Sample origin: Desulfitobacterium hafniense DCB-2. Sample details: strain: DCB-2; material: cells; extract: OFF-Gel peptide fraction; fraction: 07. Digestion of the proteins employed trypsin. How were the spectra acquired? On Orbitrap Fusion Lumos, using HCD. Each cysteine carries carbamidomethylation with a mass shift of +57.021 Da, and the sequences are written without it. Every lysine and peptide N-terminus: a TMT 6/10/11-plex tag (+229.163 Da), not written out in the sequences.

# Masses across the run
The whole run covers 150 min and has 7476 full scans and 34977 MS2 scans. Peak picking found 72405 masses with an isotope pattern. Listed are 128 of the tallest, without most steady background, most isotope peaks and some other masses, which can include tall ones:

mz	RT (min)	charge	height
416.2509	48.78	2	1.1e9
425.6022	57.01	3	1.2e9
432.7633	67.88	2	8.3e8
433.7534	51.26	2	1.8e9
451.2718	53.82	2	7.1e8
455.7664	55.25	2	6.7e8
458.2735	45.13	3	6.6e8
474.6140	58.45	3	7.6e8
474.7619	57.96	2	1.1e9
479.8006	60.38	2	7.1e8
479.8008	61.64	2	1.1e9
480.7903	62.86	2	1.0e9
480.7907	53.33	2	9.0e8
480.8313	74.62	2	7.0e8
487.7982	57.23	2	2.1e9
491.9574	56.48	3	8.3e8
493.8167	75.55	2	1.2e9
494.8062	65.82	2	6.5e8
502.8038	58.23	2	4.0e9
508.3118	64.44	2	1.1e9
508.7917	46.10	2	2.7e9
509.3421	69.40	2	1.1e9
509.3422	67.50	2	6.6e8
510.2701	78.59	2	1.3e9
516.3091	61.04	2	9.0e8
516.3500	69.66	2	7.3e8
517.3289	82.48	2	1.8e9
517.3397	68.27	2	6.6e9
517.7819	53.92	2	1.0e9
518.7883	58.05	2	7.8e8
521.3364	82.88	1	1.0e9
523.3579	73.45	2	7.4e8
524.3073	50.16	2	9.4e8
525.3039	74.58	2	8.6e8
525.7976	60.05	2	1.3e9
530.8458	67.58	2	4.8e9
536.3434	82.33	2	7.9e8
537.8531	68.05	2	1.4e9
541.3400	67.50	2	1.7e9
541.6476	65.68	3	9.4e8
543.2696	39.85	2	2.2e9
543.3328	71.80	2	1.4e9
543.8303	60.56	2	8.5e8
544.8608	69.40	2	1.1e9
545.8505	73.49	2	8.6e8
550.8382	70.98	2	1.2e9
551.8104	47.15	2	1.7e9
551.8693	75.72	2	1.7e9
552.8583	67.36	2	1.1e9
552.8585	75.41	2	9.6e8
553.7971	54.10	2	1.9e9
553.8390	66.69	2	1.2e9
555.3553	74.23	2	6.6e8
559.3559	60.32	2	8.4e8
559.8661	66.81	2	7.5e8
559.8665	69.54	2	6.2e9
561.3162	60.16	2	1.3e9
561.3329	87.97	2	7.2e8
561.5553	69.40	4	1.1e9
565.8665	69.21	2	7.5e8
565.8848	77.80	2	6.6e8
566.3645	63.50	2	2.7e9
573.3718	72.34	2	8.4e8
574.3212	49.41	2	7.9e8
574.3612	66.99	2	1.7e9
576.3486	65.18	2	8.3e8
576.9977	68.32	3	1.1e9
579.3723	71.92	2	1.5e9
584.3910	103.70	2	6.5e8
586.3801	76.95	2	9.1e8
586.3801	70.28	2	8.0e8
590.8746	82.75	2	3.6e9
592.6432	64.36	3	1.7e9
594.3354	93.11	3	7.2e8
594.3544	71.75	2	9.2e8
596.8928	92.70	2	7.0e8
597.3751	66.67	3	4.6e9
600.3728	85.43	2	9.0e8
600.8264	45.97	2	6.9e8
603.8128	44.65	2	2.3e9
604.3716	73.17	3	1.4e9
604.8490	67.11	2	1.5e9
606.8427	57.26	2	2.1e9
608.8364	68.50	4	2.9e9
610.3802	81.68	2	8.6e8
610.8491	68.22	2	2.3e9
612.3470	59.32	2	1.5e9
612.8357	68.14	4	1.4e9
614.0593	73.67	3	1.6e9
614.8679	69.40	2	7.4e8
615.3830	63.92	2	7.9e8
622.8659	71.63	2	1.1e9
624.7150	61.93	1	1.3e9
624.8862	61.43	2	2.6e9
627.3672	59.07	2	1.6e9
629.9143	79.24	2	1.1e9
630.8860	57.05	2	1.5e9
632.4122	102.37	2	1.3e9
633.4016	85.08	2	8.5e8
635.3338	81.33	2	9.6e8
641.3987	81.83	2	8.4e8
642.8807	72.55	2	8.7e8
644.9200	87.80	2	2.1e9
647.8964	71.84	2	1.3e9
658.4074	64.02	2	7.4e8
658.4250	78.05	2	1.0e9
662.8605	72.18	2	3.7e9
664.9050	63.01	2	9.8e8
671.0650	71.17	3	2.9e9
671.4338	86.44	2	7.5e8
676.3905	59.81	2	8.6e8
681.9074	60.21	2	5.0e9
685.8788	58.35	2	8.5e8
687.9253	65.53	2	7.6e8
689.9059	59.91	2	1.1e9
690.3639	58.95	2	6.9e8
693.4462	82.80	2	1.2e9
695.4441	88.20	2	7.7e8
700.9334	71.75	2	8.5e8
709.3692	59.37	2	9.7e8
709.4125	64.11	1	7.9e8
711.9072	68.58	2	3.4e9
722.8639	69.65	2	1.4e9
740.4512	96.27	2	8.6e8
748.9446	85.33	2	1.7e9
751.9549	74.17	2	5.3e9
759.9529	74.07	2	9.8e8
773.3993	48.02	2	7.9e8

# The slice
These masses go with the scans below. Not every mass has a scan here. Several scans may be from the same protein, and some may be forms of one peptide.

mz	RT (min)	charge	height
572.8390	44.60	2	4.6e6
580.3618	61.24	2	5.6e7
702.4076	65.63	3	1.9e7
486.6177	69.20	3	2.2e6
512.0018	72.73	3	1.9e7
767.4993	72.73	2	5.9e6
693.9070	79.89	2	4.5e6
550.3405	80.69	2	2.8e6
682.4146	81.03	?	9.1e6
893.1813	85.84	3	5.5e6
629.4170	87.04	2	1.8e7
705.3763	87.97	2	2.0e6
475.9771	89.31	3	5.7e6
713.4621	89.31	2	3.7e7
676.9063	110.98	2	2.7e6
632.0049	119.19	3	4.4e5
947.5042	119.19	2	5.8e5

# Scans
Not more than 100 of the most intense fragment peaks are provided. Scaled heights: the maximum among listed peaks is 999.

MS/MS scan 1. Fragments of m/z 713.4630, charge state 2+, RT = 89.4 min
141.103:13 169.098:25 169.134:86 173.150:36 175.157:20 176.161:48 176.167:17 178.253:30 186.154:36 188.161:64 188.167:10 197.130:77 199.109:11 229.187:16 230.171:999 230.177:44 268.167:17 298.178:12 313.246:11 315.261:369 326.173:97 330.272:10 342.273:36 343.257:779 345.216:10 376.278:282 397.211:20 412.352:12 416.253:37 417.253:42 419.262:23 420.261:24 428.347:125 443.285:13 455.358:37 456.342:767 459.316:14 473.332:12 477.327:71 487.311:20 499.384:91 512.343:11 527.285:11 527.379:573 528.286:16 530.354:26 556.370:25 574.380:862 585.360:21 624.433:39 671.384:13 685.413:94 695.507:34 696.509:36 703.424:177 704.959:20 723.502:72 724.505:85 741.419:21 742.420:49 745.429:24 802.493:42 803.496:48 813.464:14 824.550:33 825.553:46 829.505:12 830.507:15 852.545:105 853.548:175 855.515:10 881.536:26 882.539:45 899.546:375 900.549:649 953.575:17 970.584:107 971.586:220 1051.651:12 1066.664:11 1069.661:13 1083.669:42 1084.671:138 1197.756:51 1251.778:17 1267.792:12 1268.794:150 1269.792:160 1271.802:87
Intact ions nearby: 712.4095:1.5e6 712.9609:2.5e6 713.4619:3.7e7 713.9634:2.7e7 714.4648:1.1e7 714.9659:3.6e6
Peak labels:
ion	m/z
y1	376.28
y2	477.33
y3	574.38
y4	703.42
y5	802.49
y6	899.55
y7	970.58
y8	1083.67
b1	343.26
b2	456.34
b3	527.38
b4	624.43
b5	723.50
b6	852.55
y2-H2O	459.32
y3-H2O	556.37
y4-H2O	685.41
y6-H2O	881.54
a1	315.26
a2	428.35
a3	499.38
a5	695.51
a6	824.55
int. AP-CO	141.10
int. AP	169.10
int. PV-CO	169.13
int. PV	197.13
int. PT	199.11
int. APV	268.17
int. PVE	326.17
int. APVE	397.21
intact tag	230.17
Peptide call: LLAPVEPTK
Confidence: almost certain
Close rivals: -

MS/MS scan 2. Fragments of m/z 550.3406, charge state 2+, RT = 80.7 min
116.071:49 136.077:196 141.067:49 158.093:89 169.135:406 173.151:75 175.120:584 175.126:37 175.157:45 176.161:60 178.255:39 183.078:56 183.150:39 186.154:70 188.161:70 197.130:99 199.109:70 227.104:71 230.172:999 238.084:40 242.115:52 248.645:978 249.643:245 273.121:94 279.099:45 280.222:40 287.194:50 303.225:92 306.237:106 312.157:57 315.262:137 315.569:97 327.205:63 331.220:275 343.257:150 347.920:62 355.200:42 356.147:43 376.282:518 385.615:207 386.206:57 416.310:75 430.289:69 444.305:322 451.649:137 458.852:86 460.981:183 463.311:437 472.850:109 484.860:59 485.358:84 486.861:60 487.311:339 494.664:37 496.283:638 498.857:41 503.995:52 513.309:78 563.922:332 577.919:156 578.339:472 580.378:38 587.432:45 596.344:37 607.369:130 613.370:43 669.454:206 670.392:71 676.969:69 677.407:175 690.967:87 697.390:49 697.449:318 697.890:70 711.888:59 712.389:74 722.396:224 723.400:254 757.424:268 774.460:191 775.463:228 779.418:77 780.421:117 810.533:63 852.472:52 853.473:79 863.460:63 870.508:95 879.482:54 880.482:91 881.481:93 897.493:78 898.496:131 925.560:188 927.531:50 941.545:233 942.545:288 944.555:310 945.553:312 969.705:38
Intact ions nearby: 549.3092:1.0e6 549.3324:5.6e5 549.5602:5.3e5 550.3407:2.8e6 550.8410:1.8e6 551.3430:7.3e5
Peak labels:
ion	m/z
y1	175.12
y5	613.37
y6	670.39
y7	757.42
b1	343.26
b2	430.29
b3	487.31
b5	697.45
b6	810.53
b7	925.56
y1-NH3	158.09
y2-NH3	273.12
y3-NH3	386.21
y5-NH3	596.34
a1	315.26
a5	669.45
intact tag	230.17
Peptide call: ISGPLLDR
Confidence: almost certain
Close rivals: -

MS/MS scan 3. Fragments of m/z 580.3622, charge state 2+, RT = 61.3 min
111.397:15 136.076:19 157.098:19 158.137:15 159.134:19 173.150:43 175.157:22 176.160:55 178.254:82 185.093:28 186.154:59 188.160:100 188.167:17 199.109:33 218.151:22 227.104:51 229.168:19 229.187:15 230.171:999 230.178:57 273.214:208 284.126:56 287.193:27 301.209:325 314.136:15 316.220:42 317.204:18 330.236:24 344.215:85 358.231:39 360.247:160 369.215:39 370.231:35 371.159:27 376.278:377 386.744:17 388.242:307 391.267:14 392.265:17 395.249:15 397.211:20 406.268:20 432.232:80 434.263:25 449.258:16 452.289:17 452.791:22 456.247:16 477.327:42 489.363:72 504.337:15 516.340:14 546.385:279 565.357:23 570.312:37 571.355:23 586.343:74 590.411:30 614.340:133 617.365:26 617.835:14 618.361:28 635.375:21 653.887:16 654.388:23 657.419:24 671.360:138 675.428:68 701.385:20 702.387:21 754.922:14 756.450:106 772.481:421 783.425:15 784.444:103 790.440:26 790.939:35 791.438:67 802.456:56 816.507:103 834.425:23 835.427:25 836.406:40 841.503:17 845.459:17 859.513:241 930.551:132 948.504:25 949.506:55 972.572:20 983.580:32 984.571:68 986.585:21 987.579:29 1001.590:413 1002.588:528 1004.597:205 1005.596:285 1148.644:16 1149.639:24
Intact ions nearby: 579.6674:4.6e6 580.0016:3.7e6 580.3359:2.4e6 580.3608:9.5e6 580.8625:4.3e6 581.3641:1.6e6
Peak labels:
ion	m/z
y1	376.28
y2	489.36
y3	546.39
y4	675.43
y5	772.48
y5^2+	386.74
y6	859.51
b1	301.21
b2	388.24
b4	614.34
b5	671.36
b6	784.44
y4-H2O	657.42
y6-H2O	841.50
b2-H2O	370.23
a1	273.21
a2	360.25
a4	586.34
a6	756.45
precursor-H2O^2+	571.36
int. PEG	284.13
int. SPE	314.14
int. SPEG	371.16
int. PEGI	397.21
intact tag	230.17
Peptide call: ASPEGIK
Confidence: almost certain
Close rivals: -

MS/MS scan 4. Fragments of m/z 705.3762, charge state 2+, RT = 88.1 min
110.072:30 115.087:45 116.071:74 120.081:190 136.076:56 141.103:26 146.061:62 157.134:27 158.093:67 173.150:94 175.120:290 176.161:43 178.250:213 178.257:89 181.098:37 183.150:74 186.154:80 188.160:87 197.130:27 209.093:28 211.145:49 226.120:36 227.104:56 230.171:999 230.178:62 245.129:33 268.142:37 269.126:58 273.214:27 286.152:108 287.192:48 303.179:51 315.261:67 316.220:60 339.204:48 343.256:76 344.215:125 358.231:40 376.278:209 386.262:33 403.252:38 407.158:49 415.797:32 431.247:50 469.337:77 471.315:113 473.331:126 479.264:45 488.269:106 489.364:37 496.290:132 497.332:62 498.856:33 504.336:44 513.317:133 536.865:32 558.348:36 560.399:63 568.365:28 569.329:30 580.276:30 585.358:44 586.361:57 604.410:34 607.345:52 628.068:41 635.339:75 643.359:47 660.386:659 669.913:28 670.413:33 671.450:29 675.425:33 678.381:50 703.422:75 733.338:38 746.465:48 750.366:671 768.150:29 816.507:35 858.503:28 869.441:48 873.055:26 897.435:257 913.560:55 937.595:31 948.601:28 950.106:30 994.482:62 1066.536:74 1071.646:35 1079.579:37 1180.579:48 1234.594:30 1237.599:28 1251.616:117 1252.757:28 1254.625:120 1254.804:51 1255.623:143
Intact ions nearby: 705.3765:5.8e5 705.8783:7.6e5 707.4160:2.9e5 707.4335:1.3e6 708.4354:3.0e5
Peak labels:
ion	m/z
y1	175.12
y2	303.18
y4	513.32
y5	660.39
y9	1066.54
b1	344.22
b2	431.25
b3	488.27
b4	635.34
b5	750.37
b6	897.44
b7	994.48
y1-NH3	158.09
y2-NH3	286.15
y4-NH3	496.29
y5-NH3	643.36
b5-NH3	733.34
a1	316.22
a2	403.25
a4	607.35
a6	869.44
int. PLQ	339.20
int. SGFD	407.16
imm. F	120.08
intact tag	230.17
Peptide call: NSGFDFPLQR
Confidence: almost certain
Close rivals: -

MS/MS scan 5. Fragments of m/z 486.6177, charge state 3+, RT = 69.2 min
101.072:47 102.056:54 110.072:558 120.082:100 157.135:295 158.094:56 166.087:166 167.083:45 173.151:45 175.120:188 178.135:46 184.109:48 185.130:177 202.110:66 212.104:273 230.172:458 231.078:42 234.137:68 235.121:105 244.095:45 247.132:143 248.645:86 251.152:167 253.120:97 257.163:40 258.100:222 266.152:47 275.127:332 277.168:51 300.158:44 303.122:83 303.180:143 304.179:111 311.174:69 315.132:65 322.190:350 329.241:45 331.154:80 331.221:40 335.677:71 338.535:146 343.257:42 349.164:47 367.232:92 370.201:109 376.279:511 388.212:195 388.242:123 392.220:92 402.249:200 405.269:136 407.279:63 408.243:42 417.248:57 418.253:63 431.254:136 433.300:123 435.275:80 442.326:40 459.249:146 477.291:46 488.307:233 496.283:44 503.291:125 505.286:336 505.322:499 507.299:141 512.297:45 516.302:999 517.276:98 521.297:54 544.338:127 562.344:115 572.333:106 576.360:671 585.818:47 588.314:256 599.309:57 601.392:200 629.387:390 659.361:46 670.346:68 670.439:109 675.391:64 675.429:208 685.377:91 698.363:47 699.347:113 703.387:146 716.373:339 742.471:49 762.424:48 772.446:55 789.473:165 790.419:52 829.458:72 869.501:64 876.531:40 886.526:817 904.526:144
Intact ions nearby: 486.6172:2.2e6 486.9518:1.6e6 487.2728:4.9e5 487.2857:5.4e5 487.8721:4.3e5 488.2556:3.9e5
Peak labels:
ion	m/z
y1	175.12
y3	402.25
y4	517.28
y5	588.31
y6	716.37
y7	829.46
b1	331.22
b2	388.24
b3	516.30
b4	629.39
b5	742.47
y1-NH3	158.09
y2-NH3	257.16
y6-H2O	698.36
y6-NH3	699.35
a3	488.31
a4	601.39
int. QAD	315.13
imm. Q	101.07
intact tag	230.17
Peptide call: TGQILQADQVR
Confidence: almost certain
Close rivals: -

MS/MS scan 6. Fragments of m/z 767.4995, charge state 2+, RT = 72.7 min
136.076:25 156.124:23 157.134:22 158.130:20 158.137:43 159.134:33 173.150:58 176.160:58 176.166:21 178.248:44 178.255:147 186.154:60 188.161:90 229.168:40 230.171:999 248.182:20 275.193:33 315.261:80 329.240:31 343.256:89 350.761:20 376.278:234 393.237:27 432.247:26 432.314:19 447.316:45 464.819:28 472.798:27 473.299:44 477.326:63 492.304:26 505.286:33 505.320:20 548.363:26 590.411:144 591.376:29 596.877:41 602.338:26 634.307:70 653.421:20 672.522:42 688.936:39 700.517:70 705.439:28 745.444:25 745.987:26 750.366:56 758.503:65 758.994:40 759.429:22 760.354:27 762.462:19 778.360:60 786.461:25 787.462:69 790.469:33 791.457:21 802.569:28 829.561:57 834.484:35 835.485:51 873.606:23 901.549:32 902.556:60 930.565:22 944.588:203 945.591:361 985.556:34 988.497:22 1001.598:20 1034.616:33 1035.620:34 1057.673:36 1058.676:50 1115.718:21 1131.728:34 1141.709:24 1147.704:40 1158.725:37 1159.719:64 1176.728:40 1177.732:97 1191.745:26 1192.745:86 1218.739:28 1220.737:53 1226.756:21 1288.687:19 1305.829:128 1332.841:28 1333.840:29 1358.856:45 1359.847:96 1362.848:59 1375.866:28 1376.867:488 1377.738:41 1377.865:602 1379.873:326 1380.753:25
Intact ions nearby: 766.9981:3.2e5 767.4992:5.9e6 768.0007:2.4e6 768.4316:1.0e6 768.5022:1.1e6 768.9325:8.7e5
Peak labels:
ion	m/z
y1	376.28
y2	477.33
y3	590.41
y4	705.44
y5	834.48
y6	1191.75
b1	343.26
b2	700.52
b3	829.56
b4	944.59
b4^2+	472.80
b5	1057.67
b6	1158.73
a1	315.26
a2	672.52
intact tag	230.17
Peptide call: LKEDLTK
Confidence: almost certain
Close rivals: -

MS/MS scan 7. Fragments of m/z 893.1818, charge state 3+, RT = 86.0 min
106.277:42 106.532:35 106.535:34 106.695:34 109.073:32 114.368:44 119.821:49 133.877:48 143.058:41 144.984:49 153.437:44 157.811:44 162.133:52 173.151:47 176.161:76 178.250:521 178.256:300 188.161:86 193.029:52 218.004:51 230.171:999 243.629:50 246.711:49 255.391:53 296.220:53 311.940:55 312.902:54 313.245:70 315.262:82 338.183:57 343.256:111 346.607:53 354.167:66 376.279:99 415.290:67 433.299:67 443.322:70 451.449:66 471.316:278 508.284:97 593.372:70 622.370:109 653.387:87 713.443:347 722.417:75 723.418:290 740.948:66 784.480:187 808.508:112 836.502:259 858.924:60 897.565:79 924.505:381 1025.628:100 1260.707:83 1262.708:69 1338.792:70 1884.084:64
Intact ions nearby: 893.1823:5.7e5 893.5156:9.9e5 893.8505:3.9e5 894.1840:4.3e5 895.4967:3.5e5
Peak labels:
ion	m/z
y1	376.28
y2	433.30
y4	653.39
y7	924.51
y9	1338.79
b1	343.26
b2	471.32
b4	713.44
b5	784.48
b6	897.57
b7	1025.63
y2-H2O	415.29
a1	315.26
a2	443.32
intact tag	230.17
Peptide call: LQLEALQQGEGKPSSGYGK
Confidence: almost certain
Close rivals: -

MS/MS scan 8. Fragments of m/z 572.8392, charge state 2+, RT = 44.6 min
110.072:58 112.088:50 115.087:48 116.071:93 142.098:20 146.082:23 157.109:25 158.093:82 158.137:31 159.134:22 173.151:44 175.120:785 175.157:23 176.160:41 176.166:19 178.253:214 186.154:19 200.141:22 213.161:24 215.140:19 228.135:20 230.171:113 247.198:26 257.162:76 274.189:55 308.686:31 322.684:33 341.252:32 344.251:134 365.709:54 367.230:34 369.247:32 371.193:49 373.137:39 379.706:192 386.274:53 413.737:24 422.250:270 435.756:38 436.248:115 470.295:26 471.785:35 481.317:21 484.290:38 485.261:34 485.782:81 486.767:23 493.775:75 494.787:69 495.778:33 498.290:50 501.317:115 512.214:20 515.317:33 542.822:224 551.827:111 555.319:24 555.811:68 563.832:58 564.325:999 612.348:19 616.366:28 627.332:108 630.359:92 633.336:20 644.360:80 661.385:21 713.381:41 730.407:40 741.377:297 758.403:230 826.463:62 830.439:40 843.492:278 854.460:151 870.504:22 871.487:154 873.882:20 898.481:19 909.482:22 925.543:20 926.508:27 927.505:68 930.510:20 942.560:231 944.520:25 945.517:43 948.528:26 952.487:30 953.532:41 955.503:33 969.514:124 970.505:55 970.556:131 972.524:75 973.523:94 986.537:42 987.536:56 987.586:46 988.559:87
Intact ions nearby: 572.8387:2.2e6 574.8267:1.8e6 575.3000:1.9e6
Peak labels:
ion	m/z
y1	175.12
y2	274.19
y4	501.32
y5	630.36
b1	386.27
b2	515.32
b3	644.36
b4	758.40
b4^2+	379.71
b5	871.49
b5^2+	436.25
b6	970.56
b6^2+	485.78
y1-H2O	157.11
y1-NH3	158.09
y2-NH3	257.16
y4-NH3	484.29
y5-H2O	612.35
b2-NH3	498.29
b3-NH3	627.33
b4-NH3	741.38
b4-NH3^2+	371.19
b5-NH3	854.46
b6-NH3	953.53
a3	616.37
a4	730.41
a5	843.49
a6	942.56
precursor-H2O^2+	563.83
precursor-NH3^2+	564.33
int. NI-CO	200.14
int. IV	213.16
int. NI	228.14
int. EEN	373.14
imm. R-NH3	112.09
intact tag	230.17
Peptide call: REENIVR
Confidence: almost certain
Close rivals: -

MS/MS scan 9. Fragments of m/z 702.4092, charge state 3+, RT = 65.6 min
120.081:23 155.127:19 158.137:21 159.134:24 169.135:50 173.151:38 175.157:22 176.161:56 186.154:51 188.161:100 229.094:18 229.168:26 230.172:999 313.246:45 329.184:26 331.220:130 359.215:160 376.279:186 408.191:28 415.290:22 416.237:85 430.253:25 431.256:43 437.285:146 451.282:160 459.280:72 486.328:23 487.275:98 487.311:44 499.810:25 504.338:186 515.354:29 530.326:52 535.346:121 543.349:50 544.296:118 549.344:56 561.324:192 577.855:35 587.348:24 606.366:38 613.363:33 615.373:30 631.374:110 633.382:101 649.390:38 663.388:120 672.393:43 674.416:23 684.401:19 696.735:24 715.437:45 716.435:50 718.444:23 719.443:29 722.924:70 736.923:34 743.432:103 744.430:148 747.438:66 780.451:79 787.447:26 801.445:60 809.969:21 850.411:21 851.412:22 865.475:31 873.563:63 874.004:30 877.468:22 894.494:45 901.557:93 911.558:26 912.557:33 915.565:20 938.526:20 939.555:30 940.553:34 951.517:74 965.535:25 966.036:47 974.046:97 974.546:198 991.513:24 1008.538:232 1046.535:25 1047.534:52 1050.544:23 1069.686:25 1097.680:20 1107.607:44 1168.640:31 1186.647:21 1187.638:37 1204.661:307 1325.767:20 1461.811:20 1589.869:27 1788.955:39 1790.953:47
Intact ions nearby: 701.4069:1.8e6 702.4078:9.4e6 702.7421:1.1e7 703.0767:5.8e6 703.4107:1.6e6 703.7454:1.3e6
Peak labels:
ion	m/z
y1	376.28
y2	504.34
y3	633.38
y4	780.45
y5	894.49
y6	951.52
y7	1008.54
y8	1107.61
y9	1204.66
y11^2+	809.97
y13^2+	874.00
b1	359.22
b2	416.24
b3	487.28
b4	544.30
b5	901.56
b5^2+	451.28
b6^2+	499.81
b7	1097.68
b7^2+	549.34
b8^2+	577.86
b9^2+	606.37
b10	1325.77
b10^2+	663.39
b11^2+	736.92
b12^2+	801.45
b13^2+	865.48
y2-H2O	486.33
y2-NH3	487.31
y3-H2O	615.37
y5-NH3	877.47
y7-NH3	991.51
y9-H2O	1186.65
y9-NH3	1187.64
a1	331.22
a3	459.28
a5	873.56
a7	1069.69
precursor-NH3^3+	696.74
int. GGN	229.09
int. GK	415.29
int. GAGK	543.35
imm. F	120.08
intact tag	230.17
Peptide call: EGAGKPVGGNFEQK
Confidence: almost certain
Close rivals: -

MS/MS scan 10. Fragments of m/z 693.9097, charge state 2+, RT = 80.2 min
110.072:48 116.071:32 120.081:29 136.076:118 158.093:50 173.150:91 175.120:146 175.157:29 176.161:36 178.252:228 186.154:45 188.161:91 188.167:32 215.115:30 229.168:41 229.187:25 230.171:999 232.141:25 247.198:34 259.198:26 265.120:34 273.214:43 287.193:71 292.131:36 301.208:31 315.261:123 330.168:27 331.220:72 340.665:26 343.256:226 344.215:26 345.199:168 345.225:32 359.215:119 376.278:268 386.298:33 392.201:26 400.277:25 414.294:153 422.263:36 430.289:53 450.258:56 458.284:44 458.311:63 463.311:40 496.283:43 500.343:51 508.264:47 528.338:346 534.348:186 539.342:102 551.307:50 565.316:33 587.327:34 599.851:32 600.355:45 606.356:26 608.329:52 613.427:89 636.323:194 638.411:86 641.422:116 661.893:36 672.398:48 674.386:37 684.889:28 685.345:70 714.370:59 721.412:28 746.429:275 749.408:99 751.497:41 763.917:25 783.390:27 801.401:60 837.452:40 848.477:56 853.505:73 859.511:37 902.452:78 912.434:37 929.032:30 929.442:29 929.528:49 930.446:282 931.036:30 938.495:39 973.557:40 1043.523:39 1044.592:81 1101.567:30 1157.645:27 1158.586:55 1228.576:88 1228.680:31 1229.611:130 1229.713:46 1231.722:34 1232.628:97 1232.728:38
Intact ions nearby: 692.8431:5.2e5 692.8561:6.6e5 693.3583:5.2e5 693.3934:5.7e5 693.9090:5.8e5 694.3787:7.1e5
Peak labels:
ion	m/z
y1	376.28
y2	539.34
y3	638.41
y4	751.50
b1	345.20
b2	508.26
b3	636.32
b4	749.41
b5	848.48
a3	608.33
a4	721.41
imm. Y	136.08
intact tag	230.17
Peptide call: DYQIVYK
Confidence: almost certain
Close rivals: -
Probable co-eluting peptide: GYTYSEIIGR/2 at m/z 694.38, with y1 175.12, y2 232.14, y3 345.23, b2 450.26, y4 458.31, b3 551.31, y6 674.39, b4 714.37, b5 801.40, y7 837.45, b6 930.45, y8 938.50, y9 1101.57

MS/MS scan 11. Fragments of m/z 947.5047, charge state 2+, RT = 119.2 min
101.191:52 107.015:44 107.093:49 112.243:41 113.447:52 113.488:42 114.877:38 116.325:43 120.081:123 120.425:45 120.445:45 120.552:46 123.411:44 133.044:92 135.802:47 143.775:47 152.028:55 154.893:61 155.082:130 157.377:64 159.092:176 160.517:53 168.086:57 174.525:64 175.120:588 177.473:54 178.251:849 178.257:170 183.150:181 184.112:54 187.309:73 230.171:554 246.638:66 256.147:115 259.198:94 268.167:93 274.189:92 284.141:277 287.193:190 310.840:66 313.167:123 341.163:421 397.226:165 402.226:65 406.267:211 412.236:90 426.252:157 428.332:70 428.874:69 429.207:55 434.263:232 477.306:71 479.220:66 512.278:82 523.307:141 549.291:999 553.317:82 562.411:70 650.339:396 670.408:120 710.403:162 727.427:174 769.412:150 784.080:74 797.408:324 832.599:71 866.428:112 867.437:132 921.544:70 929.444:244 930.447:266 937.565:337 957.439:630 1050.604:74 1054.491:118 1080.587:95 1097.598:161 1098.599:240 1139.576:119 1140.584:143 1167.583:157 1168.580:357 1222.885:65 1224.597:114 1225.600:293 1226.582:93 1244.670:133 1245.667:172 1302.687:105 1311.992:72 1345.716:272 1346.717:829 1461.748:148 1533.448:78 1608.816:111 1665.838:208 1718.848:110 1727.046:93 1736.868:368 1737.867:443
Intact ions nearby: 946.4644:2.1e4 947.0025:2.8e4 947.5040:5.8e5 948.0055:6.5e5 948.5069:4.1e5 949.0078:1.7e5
Peak labels:
ion	m/z
y1	175.12
y2	274.19
y5	670.41
y6	727.43
y8	937.57
y9	1097.60
y10	1244.67
y11	1345.72
b1	287.19
b2	434.26
b3	549.29
b4	650.34
b5	797.41
b6	957.44
b7	1054.49
b8	1167.58
b9	1224.60
y6-NH3	710.40
a1	259.20
a2	406.27
a5	769.41
a6	929.44
a8	1139.58
int. PIG	268.17
int. GPW	341.16
int. PWI	397.23
imm. F	120.08
imm. C(cam)	133.04
imm. W	159.09
intact tag	230.17
a6 isotope	930.45
a8 isotope	1140.58
y10 isotope	1245.67
Peptide call: GFDTFCPIGPWIVR
Confidence: almost certain
Close rivals: -

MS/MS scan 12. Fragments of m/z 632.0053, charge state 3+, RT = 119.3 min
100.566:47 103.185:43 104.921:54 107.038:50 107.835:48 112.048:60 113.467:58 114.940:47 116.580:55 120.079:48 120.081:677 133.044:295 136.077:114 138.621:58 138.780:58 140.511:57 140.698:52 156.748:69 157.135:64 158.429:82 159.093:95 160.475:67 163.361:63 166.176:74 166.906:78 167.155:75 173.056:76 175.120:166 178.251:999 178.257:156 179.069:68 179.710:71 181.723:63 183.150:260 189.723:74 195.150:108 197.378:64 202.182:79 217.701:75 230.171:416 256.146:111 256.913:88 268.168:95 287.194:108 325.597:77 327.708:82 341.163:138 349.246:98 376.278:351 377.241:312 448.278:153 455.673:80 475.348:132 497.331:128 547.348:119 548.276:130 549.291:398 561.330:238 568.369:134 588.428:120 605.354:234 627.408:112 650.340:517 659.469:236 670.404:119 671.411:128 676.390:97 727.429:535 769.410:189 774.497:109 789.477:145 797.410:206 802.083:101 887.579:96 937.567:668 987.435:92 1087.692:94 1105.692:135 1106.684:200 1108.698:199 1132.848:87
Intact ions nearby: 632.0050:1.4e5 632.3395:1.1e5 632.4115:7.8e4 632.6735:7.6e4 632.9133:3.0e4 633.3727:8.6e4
Same neutral mass as scan 11, at another charge and at about the same time. Recurring here: that scan's b1, b3, b4, b5, y1, y5, y6 and y8.
Peak labels:
ion	m/z
y1	175.12
y5	670.40
y6	727.43
y8	937.57
b1	287.19
b3	549.29
b4	650.34
b5	797.41
a5	769.41
int. PIG	268.17
int. GPW	341.16
imm. F	120.08
imm. C(cam)	133.04
imm. W	159.09
intact tag	230.17
Peptide call: GFDTFCPIGPWIVR
Confidence: almost certain
Close rivals: -

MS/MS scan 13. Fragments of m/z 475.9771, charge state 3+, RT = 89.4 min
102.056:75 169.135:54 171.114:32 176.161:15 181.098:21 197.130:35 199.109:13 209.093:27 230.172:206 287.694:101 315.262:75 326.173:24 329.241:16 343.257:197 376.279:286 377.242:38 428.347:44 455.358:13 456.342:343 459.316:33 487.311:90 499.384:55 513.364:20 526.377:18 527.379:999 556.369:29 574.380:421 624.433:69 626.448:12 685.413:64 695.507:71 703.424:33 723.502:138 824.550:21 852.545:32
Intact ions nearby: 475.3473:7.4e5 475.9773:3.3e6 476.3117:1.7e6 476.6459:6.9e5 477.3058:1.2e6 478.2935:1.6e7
Same neutral mass as scan 1, at another charge and at about the same time. Shared peaks include scan 1's b2, b3, b4, b5, b6, y1, y3 and y4.
Peak labels:
ion	m/z
y1	376.28
y3	574.38
y3^2+	287.69
y4	703.42
b1	343.26
b2	456.34
b3	527.38
b4	624.43
b5	723.50
b6	852.55
y2-H2O	459.32
y3-H2O	556.37
y4-H2O	685.41
a1	315.26
a2	428.35
a3	499.38
a5	695.51
a6	824.55
int. PV-CO	169.14
int. PT-CO	171.11
int. PT-H2O	181.10
int. PV	197.13
int. PT	199.11
int. PVE	326.17
imm. E	102.06
intact tag	230.17
Peptide call: LLAPVEPTK
Confidence: almost certain
Close rivals: -

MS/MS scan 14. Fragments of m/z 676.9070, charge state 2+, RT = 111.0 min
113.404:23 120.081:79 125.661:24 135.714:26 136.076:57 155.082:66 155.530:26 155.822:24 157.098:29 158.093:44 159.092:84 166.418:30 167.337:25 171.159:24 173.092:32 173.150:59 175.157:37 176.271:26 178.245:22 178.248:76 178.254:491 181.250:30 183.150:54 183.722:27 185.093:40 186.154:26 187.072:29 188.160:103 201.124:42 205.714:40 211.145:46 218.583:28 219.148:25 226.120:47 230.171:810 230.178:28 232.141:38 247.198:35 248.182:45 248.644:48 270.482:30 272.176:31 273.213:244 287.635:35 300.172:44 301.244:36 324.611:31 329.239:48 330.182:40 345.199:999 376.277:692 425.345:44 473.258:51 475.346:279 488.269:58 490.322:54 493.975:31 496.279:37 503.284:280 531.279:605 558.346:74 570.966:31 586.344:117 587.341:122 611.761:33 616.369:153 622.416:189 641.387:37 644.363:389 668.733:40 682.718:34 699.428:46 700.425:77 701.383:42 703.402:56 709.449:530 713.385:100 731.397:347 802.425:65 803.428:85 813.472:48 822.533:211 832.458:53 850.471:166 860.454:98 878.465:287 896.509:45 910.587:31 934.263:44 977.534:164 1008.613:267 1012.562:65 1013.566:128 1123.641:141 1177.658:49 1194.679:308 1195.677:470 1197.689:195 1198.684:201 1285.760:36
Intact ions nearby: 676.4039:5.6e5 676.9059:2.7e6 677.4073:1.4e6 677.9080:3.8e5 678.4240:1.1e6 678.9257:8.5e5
Peak labels:
ion	m/z
y1	376.28
y2	475.35
y3	622.42
y4	709.45
y5	822.53
y6	1008.61
b1	345.20
b2	531.28
b3	644.36
b4	731.40
b5	878.47
b6	977.53
b4-H2O	713.39
b5-H2O	860.45
a2	503.28
a3	616.37
a4	703.40
a5	850.47
int. LS	201.12
int. WL-CO	272.18
int. WL	300.17
imm. F	120.08
imm. W	159.09
intact tag	230.17
Peptide call: DWLSFVK
Confidence: almost certain
Close rivals: -

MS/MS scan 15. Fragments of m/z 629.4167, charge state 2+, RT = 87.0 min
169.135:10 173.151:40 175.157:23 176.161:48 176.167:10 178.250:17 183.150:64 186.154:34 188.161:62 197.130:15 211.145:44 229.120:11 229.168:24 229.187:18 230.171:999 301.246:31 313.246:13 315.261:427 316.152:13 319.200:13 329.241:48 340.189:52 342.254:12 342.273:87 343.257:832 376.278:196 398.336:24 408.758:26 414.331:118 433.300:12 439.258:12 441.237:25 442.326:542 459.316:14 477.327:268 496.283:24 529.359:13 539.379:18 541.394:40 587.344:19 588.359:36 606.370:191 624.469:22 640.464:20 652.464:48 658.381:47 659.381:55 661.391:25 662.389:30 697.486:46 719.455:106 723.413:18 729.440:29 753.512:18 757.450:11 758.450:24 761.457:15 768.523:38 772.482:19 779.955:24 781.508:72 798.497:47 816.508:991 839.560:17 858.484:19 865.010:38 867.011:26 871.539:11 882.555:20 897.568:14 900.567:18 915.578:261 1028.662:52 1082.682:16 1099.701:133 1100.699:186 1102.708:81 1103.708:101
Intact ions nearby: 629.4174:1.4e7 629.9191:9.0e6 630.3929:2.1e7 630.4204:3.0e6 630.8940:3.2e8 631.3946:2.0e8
Peak labels:
ion	m/z
y1	376.28
y2	477.33
y3	606.37
y4	719.46
y5	816.51
y5^2+	408.76
y6	915.58
b1	343.26
b2	442.33
b3	539.38
b4	652.46
b5	781.51
b6	882.56
y2-H2O	459.32
y3-H2O	588.36
y5-H2O	798.50
y6-H2O	897.57
a1	315.26
a2	414.33
a4	624.47
a5	753.51
int. VP-CO	169.14
int. PL-CO	183.15
int. VP	197.13
int. PL	211.15
int. PLE	340.19
int. VPLE	439.26
int. PLET	441.24
intact tag	230.17
Peptide call: IVPLETK
Confidence: almost certain
Close rivals: -

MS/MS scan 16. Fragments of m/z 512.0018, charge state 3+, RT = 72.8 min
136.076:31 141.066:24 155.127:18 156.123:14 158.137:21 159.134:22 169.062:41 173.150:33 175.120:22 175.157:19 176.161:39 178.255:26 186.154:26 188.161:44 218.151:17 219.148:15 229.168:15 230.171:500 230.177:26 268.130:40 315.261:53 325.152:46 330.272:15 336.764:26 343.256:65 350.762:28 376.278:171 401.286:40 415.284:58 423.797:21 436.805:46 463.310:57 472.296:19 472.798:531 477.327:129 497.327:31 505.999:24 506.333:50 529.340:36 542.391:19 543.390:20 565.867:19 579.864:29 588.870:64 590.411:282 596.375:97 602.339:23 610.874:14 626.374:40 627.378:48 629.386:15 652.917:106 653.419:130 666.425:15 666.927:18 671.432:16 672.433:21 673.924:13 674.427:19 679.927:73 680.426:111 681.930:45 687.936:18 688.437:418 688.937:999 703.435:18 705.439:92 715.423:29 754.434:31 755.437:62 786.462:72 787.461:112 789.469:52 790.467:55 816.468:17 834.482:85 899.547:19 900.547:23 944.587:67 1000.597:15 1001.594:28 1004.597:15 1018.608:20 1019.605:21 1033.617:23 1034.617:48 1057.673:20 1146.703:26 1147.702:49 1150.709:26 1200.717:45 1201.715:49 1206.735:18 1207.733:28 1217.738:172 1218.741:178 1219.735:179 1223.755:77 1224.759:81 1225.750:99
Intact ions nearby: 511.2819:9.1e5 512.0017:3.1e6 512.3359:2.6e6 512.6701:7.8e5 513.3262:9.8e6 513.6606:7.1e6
Same neutral mass as scan 6, at another charge and at about the same time. The peaks in common include that scan's b4, b4^2+, b5, y1, y2, y3, y4 and y5.
Peak labels:
ion	m/z
y1	376.28
y2	477.33
y3	590.41
y4	705.44
y5	834.48
y6^2+	596.38
b1	343.26
b2^2+	350.76
b3^2+	415.28
b4	944.59
b4^2+	472.80
b5	1057.67
b5^2+	529.34
b6^2+	579.86
y5-H2O	816.47
a1	315.26
precursor-H2O^3+	506.00
int. KED	602.34
int. KEDL	715.42
intact tag	230.17
Peptide call: LKEDLTK
Confidence: almost certain
Close rivals: -

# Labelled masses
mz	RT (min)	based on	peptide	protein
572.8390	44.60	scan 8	REENIVR	GTP diphosphokinase (B8FQT9)
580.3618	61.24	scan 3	ASPEGIK	GTP diphosphokinase (B8FQT9)
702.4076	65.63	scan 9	EGAGKPVGGNFEQK	GTP diphosphokinase (B8FQT9)
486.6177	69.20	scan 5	TGQILQADQVR	5-carboxymethyl-2-hydroxymuconate Delta-isomerase (B8G018)
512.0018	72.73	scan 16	LKEDLTK	GTP diphosphokinase (B8FQT9)
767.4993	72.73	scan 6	LKEDLTK	GTP diphosphokinase (B8FQT9)
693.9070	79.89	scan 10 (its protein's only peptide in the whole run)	DYQIVYK	DNA-binding ferritin-like protein (Dps family) (B8FPR4) (rests on one peptide)
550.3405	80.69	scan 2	ISGPLLDR	Mg chelatase, subunit ChlI (B8FRI9)
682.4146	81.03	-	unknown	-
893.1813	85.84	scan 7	LQLEALQQGEGKPSSGYGK	GTP diphosphokinase (B8FQT9)
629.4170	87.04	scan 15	IVPLETK	GTP diphosphokinase (B8FQT9)
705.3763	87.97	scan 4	NSGFDFPLQR	Mg chelatase, subunit ChlI (B8FRI9)
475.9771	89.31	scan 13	LLAPVEPTK	5-carboxymethyl-2-hydroxymuconate Delta-isomerase (B8G018)
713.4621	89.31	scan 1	LLAPVEPTK	5-carboxymethyl-2-hydroxymuconate Delta-isomerase (B8G018)
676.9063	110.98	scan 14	DWLSFVK	GTP diphosphokinase (B8FQT9)
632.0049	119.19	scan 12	GFDTFCPIGPWIVR	5-carboxymethyl-2-hydroxymuconate Delta-isomerase (B8G018)
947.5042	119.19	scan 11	GFDTFCPIGPWIVR	5-carboxymethyl-2-hydroxymuconate Delta-isomerase (B8G018)

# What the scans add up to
- Scans 1, 5, 11, 12 and 13: 3 peptides of 5-carboxymethyl-2-hydroxymuconate Delta-isomerase (Dhaf_3056, B8G018). These scans cover residues 37-56 and 157-170 of its 251 residues.
- Scans 2 and 4: 2 peptides of Mg chelatase, subunit ChlI (Dhaf_3733, B8FRI9). These scans cover residues 54-63 and 377-384 of its 507 residues.
- Scans 3, 6, 7, 8, 9, 14, 15 and 16: 7 peptides of GTP diphosphokinase (Dhaf_3609, B8FQT9). These scans cover residues 13-19, 341-354, 429-435, 456-462, 479-485, 543-549 and 555-573 of its 726 residues.